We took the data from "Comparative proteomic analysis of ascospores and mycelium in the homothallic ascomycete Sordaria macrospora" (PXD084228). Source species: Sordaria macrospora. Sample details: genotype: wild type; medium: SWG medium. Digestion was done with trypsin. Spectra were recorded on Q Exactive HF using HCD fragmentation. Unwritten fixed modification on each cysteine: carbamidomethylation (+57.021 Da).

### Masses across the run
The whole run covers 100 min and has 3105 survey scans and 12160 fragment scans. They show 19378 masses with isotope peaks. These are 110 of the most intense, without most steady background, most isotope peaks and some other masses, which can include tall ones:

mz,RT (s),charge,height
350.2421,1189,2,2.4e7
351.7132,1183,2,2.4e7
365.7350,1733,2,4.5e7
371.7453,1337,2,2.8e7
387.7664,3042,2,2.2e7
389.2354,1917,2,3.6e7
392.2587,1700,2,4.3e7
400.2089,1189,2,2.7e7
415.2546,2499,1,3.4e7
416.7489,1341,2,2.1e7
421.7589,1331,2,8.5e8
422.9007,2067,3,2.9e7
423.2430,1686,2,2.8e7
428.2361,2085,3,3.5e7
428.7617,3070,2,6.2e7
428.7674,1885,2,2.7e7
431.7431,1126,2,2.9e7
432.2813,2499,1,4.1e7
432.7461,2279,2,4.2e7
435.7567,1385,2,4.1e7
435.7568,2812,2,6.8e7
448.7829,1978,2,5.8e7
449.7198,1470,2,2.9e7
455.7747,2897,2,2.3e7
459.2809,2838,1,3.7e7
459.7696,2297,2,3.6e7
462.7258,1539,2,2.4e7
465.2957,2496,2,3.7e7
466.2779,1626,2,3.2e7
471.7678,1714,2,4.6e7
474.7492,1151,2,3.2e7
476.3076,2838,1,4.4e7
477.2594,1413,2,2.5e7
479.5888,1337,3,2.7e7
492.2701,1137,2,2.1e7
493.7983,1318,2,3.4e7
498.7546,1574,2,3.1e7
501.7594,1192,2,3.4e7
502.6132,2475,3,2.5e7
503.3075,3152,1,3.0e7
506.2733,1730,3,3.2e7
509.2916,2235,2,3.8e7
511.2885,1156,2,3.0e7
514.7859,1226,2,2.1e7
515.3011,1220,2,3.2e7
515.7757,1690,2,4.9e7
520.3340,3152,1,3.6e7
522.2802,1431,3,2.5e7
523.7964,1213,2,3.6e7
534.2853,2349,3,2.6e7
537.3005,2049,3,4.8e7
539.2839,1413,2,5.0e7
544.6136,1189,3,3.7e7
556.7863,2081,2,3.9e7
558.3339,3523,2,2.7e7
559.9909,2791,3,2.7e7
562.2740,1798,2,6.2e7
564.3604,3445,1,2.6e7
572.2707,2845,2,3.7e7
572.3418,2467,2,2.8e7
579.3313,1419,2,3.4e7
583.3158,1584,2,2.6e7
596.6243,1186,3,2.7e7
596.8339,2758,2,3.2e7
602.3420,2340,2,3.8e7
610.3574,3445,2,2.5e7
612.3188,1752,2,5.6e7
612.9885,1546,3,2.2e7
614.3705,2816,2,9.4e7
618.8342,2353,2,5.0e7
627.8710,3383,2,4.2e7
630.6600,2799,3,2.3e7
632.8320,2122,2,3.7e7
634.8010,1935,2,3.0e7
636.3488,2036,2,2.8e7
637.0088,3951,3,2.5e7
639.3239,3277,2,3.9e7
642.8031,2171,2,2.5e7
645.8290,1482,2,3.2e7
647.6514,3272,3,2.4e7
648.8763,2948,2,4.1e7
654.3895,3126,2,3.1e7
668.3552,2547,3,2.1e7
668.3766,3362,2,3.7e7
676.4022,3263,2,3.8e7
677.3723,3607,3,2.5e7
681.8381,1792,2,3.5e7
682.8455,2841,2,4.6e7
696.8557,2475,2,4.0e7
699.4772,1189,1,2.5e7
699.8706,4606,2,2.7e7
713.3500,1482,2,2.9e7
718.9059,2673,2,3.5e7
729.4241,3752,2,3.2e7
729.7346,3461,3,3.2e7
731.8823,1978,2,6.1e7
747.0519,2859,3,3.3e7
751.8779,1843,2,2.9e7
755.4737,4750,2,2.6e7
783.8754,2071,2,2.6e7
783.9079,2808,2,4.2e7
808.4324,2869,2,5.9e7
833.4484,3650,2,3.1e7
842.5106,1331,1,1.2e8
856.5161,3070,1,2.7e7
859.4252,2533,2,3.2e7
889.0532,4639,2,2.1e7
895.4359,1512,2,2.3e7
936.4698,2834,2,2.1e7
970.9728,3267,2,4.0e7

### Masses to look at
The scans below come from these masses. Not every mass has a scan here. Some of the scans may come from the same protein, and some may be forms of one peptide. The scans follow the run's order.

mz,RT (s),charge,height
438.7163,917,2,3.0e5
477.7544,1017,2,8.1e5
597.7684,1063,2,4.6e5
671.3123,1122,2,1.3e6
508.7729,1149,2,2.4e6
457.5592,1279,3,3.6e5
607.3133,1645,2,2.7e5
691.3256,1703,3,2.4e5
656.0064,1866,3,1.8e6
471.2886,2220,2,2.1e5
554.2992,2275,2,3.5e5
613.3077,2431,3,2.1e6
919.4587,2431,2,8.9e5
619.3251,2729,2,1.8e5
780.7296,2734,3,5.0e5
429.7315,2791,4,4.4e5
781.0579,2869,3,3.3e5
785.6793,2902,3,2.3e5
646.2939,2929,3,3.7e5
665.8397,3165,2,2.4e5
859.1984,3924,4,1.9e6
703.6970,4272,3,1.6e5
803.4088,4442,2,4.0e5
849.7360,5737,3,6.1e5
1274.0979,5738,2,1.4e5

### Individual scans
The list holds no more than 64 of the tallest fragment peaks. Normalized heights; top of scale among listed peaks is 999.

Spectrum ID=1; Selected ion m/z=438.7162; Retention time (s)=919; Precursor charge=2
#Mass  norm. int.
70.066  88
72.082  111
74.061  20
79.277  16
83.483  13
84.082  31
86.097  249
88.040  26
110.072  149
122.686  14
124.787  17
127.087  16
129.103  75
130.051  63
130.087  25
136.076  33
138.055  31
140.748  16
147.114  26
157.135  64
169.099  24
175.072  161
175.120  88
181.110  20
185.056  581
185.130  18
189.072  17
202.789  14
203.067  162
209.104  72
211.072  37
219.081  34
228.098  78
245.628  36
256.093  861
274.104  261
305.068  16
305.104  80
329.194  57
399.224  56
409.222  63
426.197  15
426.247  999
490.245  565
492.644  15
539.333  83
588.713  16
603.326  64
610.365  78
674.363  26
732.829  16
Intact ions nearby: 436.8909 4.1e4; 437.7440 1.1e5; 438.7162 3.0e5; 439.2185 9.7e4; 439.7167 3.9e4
Marked peaks: 175.120 -> y1 +R; 490.245 -> y4 +PAM(+15.99); 245.628 -> y4^2; 603.326 -> y5 +L; 674.363 -> y6 +A; 203.067 -> b2 +DS; 274.104 -> b3 +A; 329.194 -> y3-64; 426.247 -> y4-64; 539.333 -> y5-64; 610.365 -> y6-64; 185.056 -> b2-18; 256.093 -> b3-18; 88.040 -> a1; 175.072 -> a2; 157.135 -> AL-28 internal; 169.099 -> PA internal; 185.130 -> AL internal; 219.081 -> AM(+15.99) internal; 70.066 -> imm(P); 86.097 -> imm(L/I)
Possible peptides:
- DSALPAM(+15.99)R (high)
From: Vacuolar ATP synthase subunit E (SMACR_05215, A0A8S8ZQT9)

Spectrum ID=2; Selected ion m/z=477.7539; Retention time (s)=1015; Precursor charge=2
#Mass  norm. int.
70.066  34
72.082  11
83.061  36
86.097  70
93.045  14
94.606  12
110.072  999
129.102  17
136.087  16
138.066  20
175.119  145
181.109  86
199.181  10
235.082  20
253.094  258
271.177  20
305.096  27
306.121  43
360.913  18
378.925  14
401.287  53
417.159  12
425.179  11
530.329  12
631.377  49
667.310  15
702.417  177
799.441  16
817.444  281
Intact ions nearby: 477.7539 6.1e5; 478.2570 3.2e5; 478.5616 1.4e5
Marked peaks: 175.119 -> y1 +R; 401.287 -> y3 +LI; 530.329 -> y4 +E; 631.377 -> y5 +T; 702.417 -> y6 +A; 817.444 -> y7 +D; 253.094 -> b2 +HD; 425.179 -> b4 +AT; 667.310 -> b6 +EL; 271.177 -> y2-17; 799.441 -> y7-18; 235.082 -> b2-18; 306.121 -> b3-18; 417.159 -> DATE internal; 86.097 -> imm(L/I); 110.072 -> imm(H)
Possible peptides:
- HDATELIR (very high)
From: S-formylglutathione hydrolase (SMACR_02251, A0A8S8ZJR2)

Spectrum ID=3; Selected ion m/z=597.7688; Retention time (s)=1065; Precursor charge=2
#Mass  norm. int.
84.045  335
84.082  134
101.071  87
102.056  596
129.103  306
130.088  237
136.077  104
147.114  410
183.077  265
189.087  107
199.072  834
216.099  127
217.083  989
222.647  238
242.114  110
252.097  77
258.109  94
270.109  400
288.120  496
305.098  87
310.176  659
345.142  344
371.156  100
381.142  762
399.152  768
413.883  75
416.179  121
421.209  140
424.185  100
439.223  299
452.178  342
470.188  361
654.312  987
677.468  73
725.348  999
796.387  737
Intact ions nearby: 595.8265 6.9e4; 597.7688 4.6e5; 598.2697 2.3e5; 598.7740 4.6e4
Marked peaks: 147.114 -> y1 +K; 310.176 -> y2 +Y; 439.223 -> y3 +E; 654.312 -> y5 +SQ; 725.348 -> y6 +A; 796.387 -> y7 +A; 183.077 -> b2 +(-17.03)-QA; 270.109 -> b3 +S; 399.152 -> b4 +E; 470.188 -> b5 +A; 129.103 -> y1-18; 130.088 -> y1-17; 421.209 -> y3-18; 252.097 -> b3-18; 381.142 -> b4-18; 452.178 -> b5-18; 84.045 -> a1; 242.114 -> a3; 371.156 -> a4; 189.087 -> SE-28 internal; 199.072 -> SE-18 internal; 216.099 -> SQ internal; 217.083 -> SE internal; 258.109 -> QE internal; 288.120 -> ASE internal; 345.142 -> SQE internal; 416.179 -> ASQE internal; 84.082 -> imm(K-17); 101.071 -> imm(Q); 102.056 -> imm(E); 136.077 -> imm(Y)
Possible peptides:
- (-17.03)-QASEAASQEYK (very high)
From: Vacuolar ATP synthase subunit E (SMACR_05215, A0A8S8ZQT9)

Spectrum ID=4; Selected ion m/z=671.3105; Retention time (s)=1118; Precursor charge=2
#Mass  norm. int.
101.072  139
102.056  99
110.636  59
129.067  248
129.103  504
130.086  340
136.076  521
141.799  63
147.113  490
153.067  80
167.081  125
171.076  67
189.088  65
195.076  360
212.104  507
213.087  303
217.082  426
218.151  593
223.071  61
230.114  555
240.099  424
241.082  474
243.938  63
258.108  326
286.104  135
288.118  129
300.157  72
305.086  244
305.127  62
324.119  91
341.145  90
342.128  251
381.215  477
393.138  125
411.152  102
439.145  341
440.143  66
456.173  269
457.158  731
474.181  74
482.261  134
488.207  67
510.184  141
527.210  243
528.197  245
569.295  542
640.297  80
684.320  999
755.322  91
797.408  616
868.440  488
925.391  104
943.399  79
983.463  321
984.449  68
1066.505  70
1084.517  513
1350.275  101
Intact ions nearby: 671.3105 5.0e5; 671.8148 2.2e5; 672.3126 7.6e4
Marked peaks: 147.113 -> y1 +K; 218.151 -> y2 +A; 381.215 -> y3 +Y; 482.261 -> y4 +T; 569.295 -> y5 +S; 684.320 -> y6 +D; 797.408 -> y7 +I; 868.440 -> y8 +A; 983.463 -> y9 +D; 1084.517 -> y10 +T; 258.108 -> b2 +QE; 474.181 -> b4 +TD; 129.103 -> y1-18; 130.086 -> y1-17; 1066.505 -> y10-18; 240.099 -> b2-18; 241.082 -> b2-17; 341.145 -> b3-18; 342.128 -> b3-17; 456.173 -> b4-18; 457.158 -> b4-17; 527.210 -> b5-18; 528.197 -> b5-17; 640.297 -> b6-18; 755.322 -> b7-18; 943.399 -> b9-18; 101.072 -> a1; 230.114 -> a2; 171.076 -> ST-18 internal; 189.088 -> ST internal; 217.082 -> TD internal; 288.118 -> TDA internal; 300.157 -> DAI internal; 102.056 -> imm(E); 136.076 -> imm(Y)
Possible peptides:
- QETDAIDSTYAK (very high)
From: Vacuolar ATP synthase subunit E (SMACR_05215, A0A8S8ZQT9)

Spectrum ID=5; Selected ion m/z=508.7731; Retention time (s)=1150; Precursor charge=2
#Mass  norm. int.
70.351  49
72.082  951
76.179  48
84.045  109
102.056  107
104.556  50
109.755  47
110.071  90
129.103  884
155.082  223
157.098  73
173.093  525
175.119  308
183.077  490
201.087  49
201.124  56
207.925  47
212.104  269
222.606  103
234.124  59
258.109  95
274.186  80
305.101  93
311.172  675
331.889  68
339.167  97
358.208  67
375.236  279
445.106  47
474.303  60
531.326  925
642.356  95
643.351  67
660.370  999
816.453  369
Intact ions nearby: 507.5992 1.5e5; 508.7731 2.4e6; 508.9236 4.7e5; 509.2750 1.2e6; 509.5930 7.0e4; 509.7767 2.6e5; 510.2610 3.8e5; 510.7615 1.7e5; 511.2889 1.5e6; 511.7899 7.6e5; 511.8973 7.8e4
Marked peaks: 175.119 -> y1 +R; 274.186 -> y2 +V; 375.236 -> y3 +T; 474.303 -> y4 +V; 531.326 -> y5 +G; 660.370 -> y6 +E; 816.453 -> y8 +GV; 201.087 -> b2 +EA; 258.109 -> b3 +G; 358.208 -> y3-17; 642.356 -> y6-18; 183.077 -> b2-18; 339.167 -> b4-18; 102.056 -> a1; 173.093 -> a2; 129.103 -> GV-28 internal; 157.098 -> GV internal; 201.124 -> VT internal; 72.082 -> imm(V); 84.045 -> imm(E-18)
Possible peptides:
- EAGVEGVTVR (very high)
From: S-formylglutathione hydrolase (SMACR_02251, A0A8S8ZJR2)

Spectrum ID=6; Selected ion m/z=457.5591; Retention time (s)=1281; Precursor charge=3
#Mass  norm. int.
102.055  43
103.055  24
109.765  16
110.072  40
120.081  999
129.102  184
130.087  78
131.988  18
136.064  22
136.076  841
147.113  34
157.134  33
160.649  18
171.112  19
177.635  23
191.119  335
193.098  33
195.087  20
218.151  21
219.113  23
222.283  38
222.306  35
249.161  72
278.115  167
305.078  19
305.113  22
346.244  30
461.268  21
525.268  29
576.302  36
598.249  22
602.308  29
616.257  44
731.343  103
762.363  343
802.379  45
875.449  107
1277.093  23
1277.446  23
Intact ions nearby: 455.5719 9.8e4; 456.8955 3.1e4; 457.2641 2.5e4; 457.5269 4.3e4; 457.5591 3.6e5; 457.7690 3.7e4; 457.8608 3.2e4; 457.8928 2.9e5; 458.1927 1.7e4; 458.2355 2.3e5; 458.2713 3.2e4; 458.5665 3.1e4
Marked peaks: 147.113 -> y1 +K; 218.151 -> y2 +A; 346.244 -> y3 +K; 461.268 -> y4 +D; 576.302 -> y5 +D; 762.363 -> y7 +GE; 875.449 -> y8 +L; 219.113 -> b2 +AF; 129.102 -> y1-18; 130.087 -> y1-17; 191.119 -> a2; 171.112 -> LG internal; 278.115 -> GGY internal; 102.055 -> imm(E); 120.081 -> imm(F); 136.076 -> imm(Y)
Possible peptides:
- AFGGYLGEDDKAK (very high)
From: S-formylglutathione hydrolase (SMACR_02251, A0A8S8ZJR2)

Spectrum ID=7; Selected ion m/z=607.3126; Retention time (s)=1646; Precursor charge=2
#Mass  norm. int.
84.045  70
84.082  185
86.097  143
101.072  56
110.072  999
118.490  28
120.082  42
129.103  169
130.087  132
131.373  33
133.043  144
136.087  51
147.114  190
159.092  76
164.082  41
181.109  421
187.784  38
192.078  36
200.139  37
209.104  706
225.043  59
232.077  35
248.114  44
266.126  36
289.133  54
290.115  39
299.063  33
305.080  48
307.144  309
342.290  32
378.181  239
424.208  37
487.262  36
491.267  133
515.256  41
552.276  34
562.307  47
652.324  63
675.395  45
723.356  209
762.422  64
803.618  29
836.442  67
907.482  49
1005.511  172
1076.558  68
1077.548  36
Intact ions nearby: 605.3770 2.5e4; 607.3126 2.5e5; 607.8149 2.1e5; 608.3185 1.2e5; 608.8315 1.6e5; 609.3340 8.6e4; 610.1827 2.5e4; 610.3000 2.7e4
Marked peaks: 147.114 -> y1 +K; 307.144 -> y2 +C; 378.181 -> y3 +A; 491.267 -> y4 +L; 562.307 -> y5 +A; 675.395 -> y6 +L; 762.422 -> y7 +S; 1076.558 -> y10 +AGW; 209.104 -> b2 +HA; 266.126 -> b3 +G; 652.324 -> b6 +WSL; 723.356 -> b7 +A; 836.442 -> b8 +L; 907.482 -> b9 +A; 129.103 -> y1-18; 130.087 -> y1-17; 289.133 -> y2-18; 290.115 -> y2-17; 248.114 -> b3-18; 181.109 -> a2; 232.077 -> AC internal; 84.082 -> imm(K-17); 86.097 -> imm(L/I); 110.072 -> imm(H); 133.043 -> imm(C(cam)); 159.092 -> imm(W)
Possible peptides:
- HAGWSLALACK (very high)
From: Imidazoleglycerol-phosphate dehydratase (SMACR_03994, A0A8S8ZKN6)

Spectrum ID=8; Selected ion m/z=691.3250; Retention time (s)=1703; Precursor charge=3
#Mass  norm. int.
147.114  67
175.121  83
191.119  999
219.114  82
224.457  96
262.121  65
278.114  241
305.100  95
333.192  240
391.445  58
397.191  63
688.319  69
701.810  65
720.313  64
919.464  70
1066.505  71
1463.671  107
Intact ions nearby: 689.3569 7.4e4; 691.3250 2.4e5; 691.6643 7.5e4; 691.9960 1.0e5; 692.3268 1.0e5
Compared with scan 6, the neutral mass is about 701.30 Da heavier. Recurring here: that scan's b2 and y1. Shifted by that mass: scan 6's y2 to 919.464 (y7 here), y7 to 1463.671 (y12 here).
Marked peaks: 147.114 -> y1 +K; 333.192 -> y2 +W; 720.313 -> y5 +EEE; 919.464 -> y7 +AK; 1463.671 -> y12; 219.114 -> b2 +AF; 191.119 -> a2; 262.121 -> FGG internal; 278.114 -> GGY internal
Possible peptides:
- AFGGYLGEDDKAKEEEWK (high)
From: S-formylglutathione hydrolase (SMACR_02251, A0A8S8ZJR2)

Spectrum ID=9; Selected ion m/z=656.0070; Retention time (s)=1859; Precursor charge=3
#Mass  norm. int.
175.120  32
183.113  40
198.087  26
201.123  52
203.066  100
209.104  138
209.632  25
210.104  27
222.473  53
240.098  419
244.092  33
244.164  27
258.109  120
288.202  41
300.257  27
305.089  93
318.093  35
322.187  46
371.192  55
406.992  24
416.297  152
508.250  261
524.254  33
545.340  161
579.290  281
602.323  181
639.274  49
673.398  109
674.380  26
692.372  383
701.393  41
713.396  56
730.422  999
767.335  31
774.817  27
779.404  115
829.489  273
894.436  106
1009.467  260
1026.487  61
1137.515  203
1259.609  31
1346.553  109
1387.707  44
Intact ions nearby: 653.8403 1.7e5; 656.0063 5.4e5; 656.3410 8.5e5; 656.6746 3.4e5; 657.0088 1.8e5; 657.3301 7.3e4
Marked peaks: 416.297 -> y3 +LRK; 545.340 -> y4 +E; 673.398 -> y5 +Q; 730.422 -> y6 +G; 829.489 -> y7 +V; 1387.707 -> y12; 258.109 -> b2 +(+42.01)-SQ; 371.192 -> b3 +I; 508.250 -> b4 +H; 579.290 -> b5 +A; 692.372 -> b6 +L; 779.404 -> b7 +S; 894.436 -> b8 +D; 1009.467 -> b9 +D; 1137.515 -> b10 +Q; 713.396 -> y6-17; 240.098 -> b2-18; 767.335 -> b14-17^2; 183.113 -> LS-18 internal; 201.123 -> LS internal; 203.066 -> SD internal; 209.104 -> HA internal; 244.092 -> DQ internal; 318.093 -> SDD internal; 322.187 -> IHA internal
Possible peptides:
- (+42.01)-SQIHALSDDQVGQELRK (very high)
From: Vacuolar ATP synthase subunit E (SMACR_05215, A0A8S8ZQT9)

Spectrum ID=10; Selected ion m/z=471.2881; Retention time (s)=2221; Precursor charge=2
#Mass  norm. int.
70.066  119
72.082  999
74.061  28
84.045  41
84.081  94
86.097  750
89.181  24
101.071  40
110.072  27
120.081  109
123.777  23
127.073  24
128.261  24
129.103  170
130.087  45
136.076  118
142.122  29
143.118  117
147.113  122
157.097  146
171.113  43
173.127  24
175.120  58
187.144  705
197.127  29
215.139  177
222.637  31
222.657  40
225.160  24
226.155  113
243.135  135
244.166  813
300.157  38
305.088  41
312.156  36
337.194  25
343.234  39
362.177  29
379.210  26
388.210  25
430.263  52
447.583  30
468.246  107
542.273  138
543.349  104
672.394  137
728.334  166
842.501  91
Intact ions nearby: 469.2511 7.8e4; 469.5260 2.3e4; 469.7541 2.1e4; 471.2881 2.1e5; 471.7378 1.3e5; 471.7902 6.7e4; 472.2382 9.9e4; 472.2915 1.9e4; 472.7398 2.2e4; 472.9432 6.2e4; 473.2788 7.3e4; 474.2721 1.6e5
Marked peaks: 147.113 -> y1 +K; 244.166 -> y2 +P; 343.234 -> y3 +V; 430.263 -> y4 +S; 543.349 -> y5 +L; 672.394 -> y6 +E; 842.501 -> y8 +GL; 157.097 -> b2 +VG; 130.087 -> y1-17; 226.155 -> y2-18; 129.103 -> a2; 143.118 -> GL-28 internal; 171.113 -> GL internal; 197.127 -> VP internal; 215.139 -> LE-28 internal; 243.135 -> LE internal; 300.157 -> GLE internal; 70.066 -> imm(P); 72.082 -> imm(V); 84.045 -> imm(E-18); 84.081 -> imm(K-17); 86.097 -> imm(L/I)
Possible peptides:
- VGLELSVPK (very high)
From: Uncharacterized protein (SMACR_07916, A0A8S8ZU38)

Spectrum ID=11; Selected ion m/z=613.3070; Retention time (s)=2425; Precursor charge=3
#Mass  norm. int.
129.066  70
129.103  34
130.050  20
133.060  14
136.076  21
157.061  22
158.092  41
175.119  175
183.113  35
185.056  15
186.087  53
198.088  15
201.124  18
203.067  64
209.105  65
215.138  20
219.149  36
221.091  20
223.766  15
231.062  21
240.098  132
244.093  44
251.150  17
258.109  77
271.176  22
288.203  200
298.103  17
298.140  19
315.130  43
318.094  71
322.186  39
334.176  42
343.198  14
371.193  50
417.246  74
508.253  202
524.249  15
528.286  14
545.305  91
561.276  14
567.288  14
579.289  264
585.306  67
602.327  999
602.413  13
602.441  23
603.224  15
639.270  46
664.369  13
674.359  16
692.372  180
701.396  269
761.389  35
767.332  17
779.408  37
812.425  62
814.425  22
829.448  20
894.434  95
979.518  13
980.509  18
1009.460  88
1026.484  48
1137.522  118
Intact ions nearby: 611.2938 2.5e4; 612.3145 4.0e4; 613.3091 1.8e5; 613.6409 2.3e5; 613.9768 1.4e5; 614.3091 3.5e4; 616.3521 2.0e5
Compared with scan 9, the neutral mass is about 128.10 Da lighter. Recurring here: scan 9's b3, b4, b5, b6, b7, b8, b9 and b10. Shifted by that mass: scan 9's y3 to 288.203 (y2 here), y4 to 417.246 (y3 here), y5 to 545.305 (y4 here), y6 to 602.327 (y5 here), y7 to 701.396 (y6 here).
Marked peaks: 175.119 -> y1 +R; 288.203 -> y2 +L; 417.246 -> y3 +E; 545.305 -> y4 +Q; 602.327 -> y5 +G; 701.396 -> y6 +V; 829.448 -> y7 +Q; 130.050 -> b1 +(+42.01)-S; 258.109 -> b2 +Q; 371.193 -> b3 +I; 508.253 -> b4 +H; 579.289 -> b5 +A; 692.372 -> b6 +L; 779.408 -> b7 +S; 894.434 -> b8 +D; 1009.460 -> b9 +D; 1137.522 -> b10 +Q; 158.092 -> y1-17; 271.176 -> y2-17; 585.306 -> y5-17; 812.425 -> y7-17; 240.098 -> b2-18; 561.276 -> b5-18; 674.359 -> b6-18; 761.389 -> b7-18; 343.198 -> a3; 183.113 -> LS-18 internal; 185.056 -> SD-18 internal; 186.087 -> GQ internal; 201.124 -> LS internal; 203.067 -> SD internal; 209.105 -> HA internal; 231.062 -> DD internal; 244.093 -> DQ internal; 251.150 -> IH internal; 315.130 -> GQE internal; 318.094 -> SDD internal; 322.186 -> IHA internal
Possible peptides:
- (+42.01)-SQIHALSDDQVGQELR (very high)
From: Vacuolar ATP synthase subunit E (SMACR_05215, A0A8S8ZQT9)

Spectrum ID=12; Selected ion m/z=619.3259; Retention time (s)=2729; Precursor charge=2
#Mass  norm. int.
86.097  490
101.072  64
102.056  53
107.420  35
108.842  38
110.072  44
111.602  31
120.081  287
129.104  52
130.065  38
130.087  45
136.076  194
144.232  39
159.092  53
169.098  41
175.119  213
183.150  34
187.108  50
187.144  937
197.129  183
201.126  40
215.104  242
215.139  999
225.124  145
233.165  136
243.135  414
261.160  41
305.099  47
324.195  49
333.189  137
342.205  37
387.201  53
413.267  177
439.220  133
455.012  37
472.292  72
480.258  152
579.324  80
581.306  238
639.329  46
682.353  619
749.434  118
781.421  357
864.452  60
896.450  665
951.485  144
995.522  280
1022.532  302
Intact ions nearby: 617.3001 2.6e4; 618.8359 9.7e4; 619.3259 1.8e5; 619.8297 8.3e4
Marked peaks: 175.119 -> y1 +R; 333.189 -> y3 +AS; 480.258 -> y4 +F; 581.306 -> y5 +T; 682.353 -> y6 +T; 781.421 -> y7 +V; 896.450 -> y8 +D; 995.522 -> y9 +V; 243.135 -> b2 +EL; 342.205 -> b3 +V; 225.124 -> b2-18; 324.195 -> b3-18; 439.220 -> b4-18; 102.056 -> a1; 215.139 -> a2; 187.108 -> VD-28 internal; 201.126 -> VT internal; 215.104 -> VD internal; 86.097 -> imm(L/I); 120.081 -> imm(F)
Possible peptides:
- ELVDVTTFASR (very high)
From: Phosphoenolpyruvate/pyruvate domain-containing protein (SMACR_02238, A0A8S8ZGY3)

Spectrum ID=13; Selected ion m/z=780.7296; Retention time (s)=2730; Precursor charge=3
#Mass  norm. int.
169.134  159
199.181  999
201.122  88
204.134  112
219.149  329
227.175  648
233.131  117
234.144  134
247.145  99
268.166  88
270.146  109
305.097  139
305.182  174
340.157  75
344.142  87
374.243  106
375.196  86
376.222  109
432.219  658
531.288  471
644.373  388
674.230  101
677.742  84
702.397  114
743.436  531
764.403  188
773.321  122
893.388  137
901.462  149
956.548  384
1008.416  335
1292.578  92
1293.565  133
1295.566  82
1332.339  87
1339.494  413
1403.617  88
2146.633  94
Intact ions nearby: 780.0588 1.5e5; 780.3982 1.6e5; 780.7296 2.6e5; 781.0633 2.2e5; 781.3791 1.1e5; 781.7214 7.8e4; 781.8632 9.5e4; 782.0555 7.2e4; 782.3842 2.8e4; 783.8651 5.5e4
Marked peaks: 204.134 -> y2 +GK; 375.196 -> y4 +GN; 432.219 -> y5 +G; 531.288 -> y6 +V; 644.373 -> y7 +I; 743.436 -> y8 +V; 956.548 -> y11 +GGV; 773.321 -> b7; 268.166 -> b3-18; 1295.566 -> b13-18
Possible peptides:
- ATIDEENPVAEGSAGGVVIVGGNGK (high)
From: Vacuolar ATP synthase subunit E (SMACR_05215, A0A8S8ZQT9)

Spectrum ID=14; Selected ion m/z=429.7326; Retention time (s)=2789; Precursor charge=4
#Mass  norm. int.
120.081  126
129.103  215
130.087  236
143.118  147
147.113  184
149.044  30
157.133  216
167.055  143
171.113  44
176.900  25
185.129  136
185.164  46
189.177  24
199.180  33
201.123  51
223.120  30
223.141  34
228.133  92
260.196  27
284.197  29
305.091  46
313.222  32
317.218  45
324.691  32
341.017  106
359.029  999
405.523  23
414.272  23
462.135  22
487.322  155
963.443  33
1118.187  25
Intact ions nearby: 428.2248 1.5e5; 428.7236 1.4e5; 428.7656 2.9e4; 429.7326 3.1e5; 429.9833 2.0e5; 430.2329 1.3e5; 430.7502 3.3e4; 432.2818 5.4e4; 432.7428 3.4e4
Marked peaks: none
Possible peptides: unassigned

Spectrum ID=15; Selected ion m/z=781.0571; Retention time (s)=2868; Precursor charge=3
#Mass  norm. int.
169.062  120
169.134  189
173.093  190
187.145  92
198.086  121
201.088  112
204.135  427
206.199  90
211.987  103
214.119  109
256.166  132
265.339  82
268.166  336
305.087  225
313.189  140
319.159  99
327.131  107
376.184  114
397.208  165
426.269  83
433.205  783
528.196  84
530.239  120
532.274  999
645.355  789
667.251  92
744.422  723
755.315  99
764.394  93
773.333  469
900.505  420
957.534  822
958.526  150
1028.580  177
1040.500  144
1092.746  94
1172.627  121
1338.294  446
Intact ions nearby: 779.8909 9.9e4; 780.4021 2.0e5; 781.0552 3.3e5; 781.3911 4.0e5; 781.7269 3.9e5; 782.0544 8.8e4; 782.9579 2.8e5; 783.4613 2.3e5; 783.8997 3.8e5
Relative to scan 13, the neutral mass is about 0.98 Da heavier. Recurring here: scan 13's b7 and y2. Moved by the same mass: scan 13's y4 to 376.184, y5 to 433.205, y6 to 532.274, y7 to 645.355, y8 to 744.422.
Marked peaks: 204.135 -> y2 +GK; 319.159 -> y3 +N(+0.98); 376.184 -> y4 +G; 433.205 -> y5 +G; 532.274 -> y6 +V; 645.355 -> y7 +I; 744.422 -> y8 +V; 900.505 -> y10 +GV; 957.534 -> y11 +G; 1028.580 -> y12 +A; 1172.627 -> y14 +GS; 173.093 -> b2 +AT; 530.239 -> b5 +IDE; 773.333 -> b7 +EN; 1040.500 -> b10 +PVA; 268.166 -> b3-18; 755.315 -> b7-18; 201.088 -> AE internal; 214.119 -> GGV internal; 256.166 -> GVV internal; 313.189 -> GGVV internal; 397.208 -> PVAE internal
Possible peptides:
- ATIDEENPVAEGSAGGVVIVGGN(+0.98)GK (very high)
From: Vacuolar ATP synthase subunit E (SMACR_05215, A0A8S8ZQT9)

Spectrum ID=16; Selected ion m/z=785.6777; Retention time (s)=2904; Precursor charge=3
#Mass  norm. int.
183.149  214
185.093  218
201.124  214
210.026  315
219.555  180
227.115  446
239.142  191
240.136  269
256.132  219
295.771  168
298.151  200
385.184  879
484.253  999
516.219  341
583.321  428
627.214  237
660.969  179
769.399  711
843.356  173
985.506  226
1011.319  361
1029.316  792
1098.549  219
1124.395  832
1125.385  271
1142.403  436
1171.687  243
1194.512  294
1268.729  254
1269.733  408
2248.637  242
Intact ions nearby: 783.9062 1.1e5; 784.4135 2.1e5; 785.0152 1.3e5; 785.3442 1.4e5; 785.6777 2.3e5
Marked peaks: none
Possible peptides: no confident match

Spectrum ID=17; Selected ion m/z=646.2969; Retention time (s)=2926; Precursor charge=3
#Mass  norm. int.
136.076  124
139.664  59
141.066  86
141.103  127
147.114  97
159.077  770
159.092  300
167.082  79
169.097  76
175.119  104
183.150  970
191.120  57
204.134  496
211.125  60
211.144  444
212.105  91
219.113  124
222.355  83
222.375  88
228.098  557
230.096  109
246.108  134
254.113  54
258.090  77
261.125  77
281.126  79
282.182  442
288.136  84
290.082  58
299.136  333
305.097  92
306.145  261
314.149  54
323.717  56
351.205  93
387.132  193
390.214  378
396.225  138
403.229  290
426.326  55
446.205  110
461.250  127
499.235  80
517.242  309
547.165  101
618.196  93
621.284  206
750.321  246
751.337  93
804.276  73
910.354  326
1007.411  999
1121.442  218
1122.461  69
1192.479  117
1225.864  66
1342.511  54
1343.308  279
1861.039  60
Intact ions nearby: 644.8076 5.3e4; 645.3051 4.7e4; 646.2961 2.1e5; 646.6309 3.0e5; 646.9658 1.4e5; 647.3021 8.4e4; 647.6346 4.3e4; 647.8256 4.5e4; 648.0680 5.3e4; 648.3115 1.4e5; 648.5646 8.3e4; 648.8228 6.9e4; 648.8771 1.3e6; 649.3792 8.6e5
Marked peaks: 147.114 -> y1 +K; 204.134 -> y2 +G; 390.214 -> y3 +W; 461.250 -> y4 +A; 621.284 -> y5 +C; 750.321 -> y6 +E; 910.354 -> y7 +C; 1007.411 -> y8 +P; 1121.442 -> y9 +N; 1192.479 -> y10 +A; 159.077 -> b2 +SA; 246.108 -> b3 +S; 141.066 -> b2-18; 228.098 -> b3-18; 299.136 -> b4-18; 446.205 -> b5-18; 517.242 -> b6-18; 141.103 -> AP-28 internal; 169.097 -> AP internal; 183.150 -> PI-28 internal; 191.120 -> AF-28 internal; 211.144 -> PI internal; 212.105 -> NP internal; 219.113 -> AF internal; 230.096 -> PC-28 internal; 258.090 -> PC internal; 282.182 -> API internal; 288.136 -> SAF-18 internal; 290.082 -> CE internal; 306.145 -> SAF internal; 387.132 -> PCE internal; 396.225 -> PIAN internal; 547.165 -> PCEC internal; 804.276 -> PCECAW internal; 159.092 -> imm(W)
Possible peptides:
- SASAFAPIANPCECAWGK (very high)
From: S-formylglutathione hydrolase (SMACR_02251, A0A8S8ZJR2)

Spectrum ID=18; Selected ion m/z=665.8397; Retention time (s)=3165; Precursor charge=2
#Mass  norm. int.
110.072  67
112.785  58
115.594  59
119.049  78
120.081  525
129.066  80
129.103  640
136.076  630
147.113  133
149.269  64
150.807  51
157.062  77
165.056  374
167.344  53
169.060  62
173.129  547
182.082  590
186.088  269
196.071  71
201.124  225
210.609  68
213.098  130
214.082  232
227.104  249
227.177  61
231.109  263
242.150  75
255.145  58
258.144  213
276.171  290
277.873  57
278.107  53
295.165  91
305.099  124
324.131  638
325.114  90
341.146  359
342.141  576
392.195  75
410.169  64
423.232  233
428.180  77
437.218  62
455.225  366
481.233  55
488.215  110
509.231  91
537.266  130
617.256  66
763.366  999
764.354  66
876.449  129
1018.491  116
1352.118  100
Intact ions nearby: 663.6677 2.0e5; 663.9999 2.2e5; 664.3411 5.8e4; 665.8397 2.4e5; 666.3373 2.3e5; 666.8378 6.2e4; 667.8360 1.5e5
Marked peaks: 147.113 -> y1 +K; 423.232 -> y3 +FE; 537.266 -> y4 +N; 763.366 -> y6 +PE; 876.449 -> y7 +L; 157.062 -> b1 +(+27.99)-Q; 214.082 -> b2 +G; 342.141 -> b3 +Q; 455.225 -> b4 +L; 129.103 -> y1-18; 258.144 -> y2-18; 196.071 -> b2-18; 324.131 -> b3-18; 325.114 -> b3-17; 437.218 -> b4-18; 129.066 -> a1; 186.088 -> a2; 227.104 -> PE internal; 227.177 -> LL internal; 242.150 -> QL internal; 341.146 -> PEN internal; 488.215 -> PENF internal; 617.256 -> PENFE internal; 120.081 -> imm(F)
Possible peptides:
- (+27.99)-QGQLLPENFEK (high)
From: S-formylglutathione hydrolase (SMACR_02251, A0A8S8ZJR2)

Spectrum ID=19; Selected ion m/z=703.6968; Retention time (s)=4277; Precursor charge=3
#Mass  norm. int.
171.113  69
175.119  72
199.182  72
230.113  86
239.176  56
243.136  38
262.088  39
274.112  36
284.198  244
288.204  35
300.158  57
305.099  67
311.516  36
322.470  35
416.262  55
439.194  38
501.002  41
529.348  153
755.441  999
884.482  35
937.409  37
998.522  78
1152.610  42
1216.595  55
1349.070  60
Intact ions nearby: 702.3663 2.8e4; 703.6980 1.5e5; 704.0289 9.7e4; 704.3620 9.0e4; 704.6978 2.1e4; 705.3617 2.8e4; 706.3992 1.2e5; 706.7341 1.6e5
Marked peaks: 175.119 -> y1 +R; 288.204 -> y2 +I; 416.262 -> y3 +Q; 529.348 -> y4 +L; 755.441 -> y6 +PE; 884.482 -> y7 +E; 998.522 -> y8 +N; 1216.595 -> y10 +AM(+15.99); 171.113 -> b2 +GL; 284.198 -> b3 +I; 243.136 -> LE internal; 262.088 -> M(+15.99)N internal; 300.158 -> LEG internal; 439.194 -> GFYA internal
Possible peptides:
- GLILEGFYAM(+15.99)NEPELQIR (very high)
From: Vacuolar ATP synthase subunit E (SMACR_05215, A0A8S8ZQT9)

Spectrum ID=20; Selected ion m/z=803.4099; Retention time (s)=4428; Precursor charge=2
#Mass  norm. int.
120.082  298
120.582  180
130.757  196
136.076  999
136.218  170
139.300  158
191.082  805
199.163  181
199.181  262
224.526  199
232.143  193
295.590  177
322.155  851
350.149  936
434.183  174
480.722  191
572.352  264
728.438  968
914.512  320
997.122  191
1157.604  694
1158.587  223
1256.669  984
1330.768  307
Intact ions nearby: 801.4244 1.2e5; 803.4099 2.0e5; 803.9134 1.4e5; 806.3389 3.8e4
Marked peaks: 232.143 -> y2 +GR; 572.352 -> y5 +LNL; 728.438 -> y7 +GV; 914.512 -> y8 +W; 1157.604 -> y10 +DQ; 1256.669 -> y11 +V; 350.149 -> b2 +YW; 322.155 -> a2; 136.076 -> imm(Y)
Possible peptides:
- YWVDQWGVLNLGR (high)
From: Uncharacterized protein (SMACR_01621, A0A8S8ZWS7)

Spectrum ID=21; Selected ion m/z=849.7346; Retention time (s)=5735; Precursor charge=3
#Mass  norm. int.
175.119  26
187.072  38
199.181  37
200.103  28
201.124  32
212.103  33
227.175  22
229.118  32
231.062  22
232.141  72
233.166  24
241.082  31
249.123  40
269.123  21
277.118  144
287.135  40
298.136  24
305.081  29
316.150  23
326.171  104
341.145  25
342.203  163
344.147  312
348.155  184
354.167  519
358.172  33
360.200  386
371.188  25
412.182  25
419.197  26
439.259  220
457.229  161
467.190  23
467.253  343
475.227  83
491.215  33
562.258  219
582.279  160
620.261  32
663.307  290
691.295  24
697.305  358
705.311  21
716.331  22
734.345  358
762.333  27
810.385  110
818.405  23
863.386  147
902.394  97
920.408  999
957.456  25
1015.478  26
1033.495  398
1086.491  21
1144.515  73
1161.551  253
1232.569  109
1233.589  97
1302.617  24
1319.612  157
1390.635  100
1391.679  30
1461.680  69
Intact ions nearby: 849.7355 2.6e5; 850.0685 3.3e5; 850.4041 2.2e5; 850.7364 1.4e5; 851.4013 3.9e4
Marked peaks: 175.119 -> y1 +R; 232.141 -> y2 +G; 360.200 -> y3 +Q; 475.227 -> y4 +D; 562.258 -> y5 +S; 663.307 -> y6 +T; 734.345 -> y7 +A; 863.386 -> y8 +E; 920.408 -> y9 +G; 1033.495 -> y10 +L; 1161.551 -> y11 +Q; 1319.612 -> y13 +SA; 241.082 -> b2 +(-17.03)-QE; 354.167 -> b3 +L; 467.253 -> b4 +L; 582.279 -> b5 +D; 697.305 -> b6 +D; 810.385 -> b7 +I; 957.456 -> b8 +F; 1086.491 -> b9 +E; 716.331 -> y7-18; 902.394 -> y9-18; 1015.478 -> y10-18; 1144.515 -> y11-17; 326.171 -> a3; 439.259 -> a4; 187.072 -> GE internal; 199.181 -> LL-28 internal; 200.103 -> AQ internal; 201.124 -> LD-28 internal; 227.175 -> LL internal; 229.118 -> LD internal; 231.062 -> DD internal; 249.123 -> FE-28 internal; 269.123 -> SAQ-18 internal; 277.118 -> FE internal; 287.135 -> SAQ internal; 342.203 -> LLD internal; 344.147 -> LDD internal; 348.155 -> FEA internal; 358.172 -> ASAQ internal; 457.229 -> LLDD internal; 491.215 -> DDIF internal
Possible peptides:
- (-17.03)-QELLDDIFEAASAQLGEATSDQGR (very high)
From: Vacuolar ATP synthase subunit E (SMACR_05215, A0A8S8ZQT9)

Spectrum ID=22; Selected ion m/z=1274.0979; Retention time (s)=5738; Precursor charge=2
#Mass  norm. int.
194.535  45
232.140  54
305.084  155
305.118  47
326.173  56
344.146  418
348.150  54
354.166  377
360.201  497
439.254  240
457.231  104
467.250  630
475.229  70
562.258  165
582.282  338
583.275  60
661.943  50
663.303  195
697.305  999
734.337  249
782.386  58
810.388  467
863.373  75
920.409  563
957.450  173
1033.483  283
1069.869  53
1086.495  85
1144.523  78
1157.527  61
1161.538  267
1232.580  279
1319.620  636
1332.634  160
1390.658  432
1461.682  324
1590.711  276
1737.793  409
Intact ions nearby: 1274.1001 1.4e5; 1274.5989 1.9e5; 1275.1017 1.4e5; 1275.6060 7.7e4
Same neutral mass as scan 21, in a different charge state and at about the same time. Shared peaks include scan 21's y5, y6, y7, y8, y9, y10, y11 and y13.
Marked peaks: 232.140 -> y2 +GR; 360.201 -> y3 +Q; 475.229 -> y4 +D; 562.258 -> y5 +S; 663.303 -> y6 +T; 734.337 -> y7 +A; 863.373 -> y8 +E; 920.409 -> y9 +G; 1033.483 -> y10 +L; 1161.538 -> y11 +Q; 1232.580 -> y12 +A; 1319.620 -> y13 +S; 1390.658 -> y14 +A; 1461.682 -> y15 +A; 1590.711 -> y16 +E; 1737.793 -> y17 +F; 354.166 -> b3 +(-17.03)-QEL; 467.250 -> b4 +L; 582.282 -> b5 +D; 697.305 -> b6 +D; 810.388 -> b7 +I; 957.450 -> b8 +F; 1086.495 -> b9 +E; 1157.527 -> b10 +A; 1144.523 -> y11-17; 326.173 -> a3; 439.254 -> a4; 782.386 -> a7; 344.146 -> LDD internal; 457.231 -> LLDD internal
Possible peptides:
- (-17.03)-QELLDDIFEAASAQLGEATSDQGR (very high)
From: Vacuolar ATP synthase subunit E (SMACR_05215, A0A8S8ZQT9)

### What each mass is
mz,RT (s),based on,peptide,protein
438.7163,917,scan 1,DSALPAM(+15.99)R,Vacuolar ATP synthase subunit E (A0A8S8ZQT9)
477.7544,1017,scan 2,HDATELIR,S-formylglutathione hydrolase (A0A8S8ZJR2)
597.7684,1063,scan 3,(-17.03)-QASEAASQEYK,Vacuolar ATP synthase subunit E (A0A8S8ZQT9)
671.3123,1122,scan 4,QETDAIDSTYAK,Vacuolar ATP synthase subunit E (A0A8S8ZQT9)
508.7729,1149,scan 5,EAGVEGVTVR,S-formylglutathione hydrolase (A0A8S8ZJR2)
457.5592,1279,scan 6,AFGGYLGEDDKAK,S-formylglutathione hydrolase (A0A8S8ZJR2)
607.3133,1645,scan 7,HAGWSLALACK,Imidazoleglycerol-phosphate dehydratase (A0A8S8ZKN6)
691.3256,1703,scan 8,AFGGYLGEDDKAKEEEWK,S-formylglutathione hydrolase (A0A8S8ZJR2)
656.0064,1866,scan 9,(+42.01)-SQIHALSDDQVGQELRK,Vacuolar ATP synthase subunit E (A0A8S8ZQT9)
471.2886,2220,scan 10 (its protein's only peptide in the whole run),VGLELSVPK,Uncharacterized protein (A0A8S8ZU38) (rests on one peptide)
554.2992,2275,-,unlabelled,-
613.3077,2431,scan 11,(+42.01)-SQIHALSDDQVGQELR,Vacuolar ATP synthase subunit E (A0A8S8ZQT9)
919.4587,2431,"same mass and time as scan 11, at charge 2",(+42.01)-SQIHALSDDQVGQELR,Vacuolar ATP synthase subunit E (A0A8S8ZQT9)
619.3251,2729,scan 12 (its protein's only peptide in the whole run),ELVDVTTFASR,Phosphoenolpyruvate/pyruvate domain-containing protein (A0A8S8ZGY3) (rests on one peptide)
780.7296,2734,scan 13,ATIDEENPVAEGSAGGVVIVGGNGK,Vacuolar ATP synthase subunit E (A0A8S8ZQT9)
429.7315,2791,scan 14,unlabelled,-
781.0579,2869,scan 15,ATIDEENPVAEGSAGGVVIVGGN(+0.98)GK,Vacuolar ATP synthase subunit E (A0A8S8ZQT9)
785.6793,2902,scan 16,unlabelled,-
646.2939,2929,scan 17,SASAFAPIANPCECAWGK,S-formylglutathione hydrolase (A0A8S8ZJR2)
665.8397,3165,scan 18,(+27.99)-QGQLLPENFEK,S-formylglutathione hydrolase (A0A8S8ZJR2)
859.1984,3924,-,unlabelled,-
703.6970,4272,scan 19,GLILEGFYAM(+15.99)NEPELQIR,Vacuolar ATP synthase subunit E (A0A8S8ZQT9)
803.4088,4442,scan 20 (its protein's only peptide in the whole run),YWVDQWGVLNLGR,Uncharacterized protein (A0A8S8ZWS7) (rests on one peptide)
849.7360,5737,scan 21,(-17.03)-QELLDDIFEAASAQLGEATSDQGR,Vacuolar ATP synthase subunit E (A0A8S8ZQT9)
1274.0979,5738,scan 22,(-17.03)-QELLDDIFEAASAQLGEATSDQGR,Vacuolar ATP synthase subunit E (A0A8S8ZQT9)

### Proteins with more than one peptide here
- Scans 1, 3, 4, 9, 11, 13, 15, 19, 21 and 22: 8 peptides of Vacuolar ATP synthase subunit E (SMACR_05215, A0A8S8ZQT9). These scans cover residues 2-18, 52-63, 92-115, 122-139, 150-160, 169-193 and 209-216 of its 230 residues.
- Scans 2, 5, 6, 8, 17 and 18: 6 peptides of S-formylglutathione hydrolase (SMACR_02251, A0A8S8ZJR2). These scans cover residues 276-293, 295-312, 314-321, 346-356 and 360-369 of its 399 residues.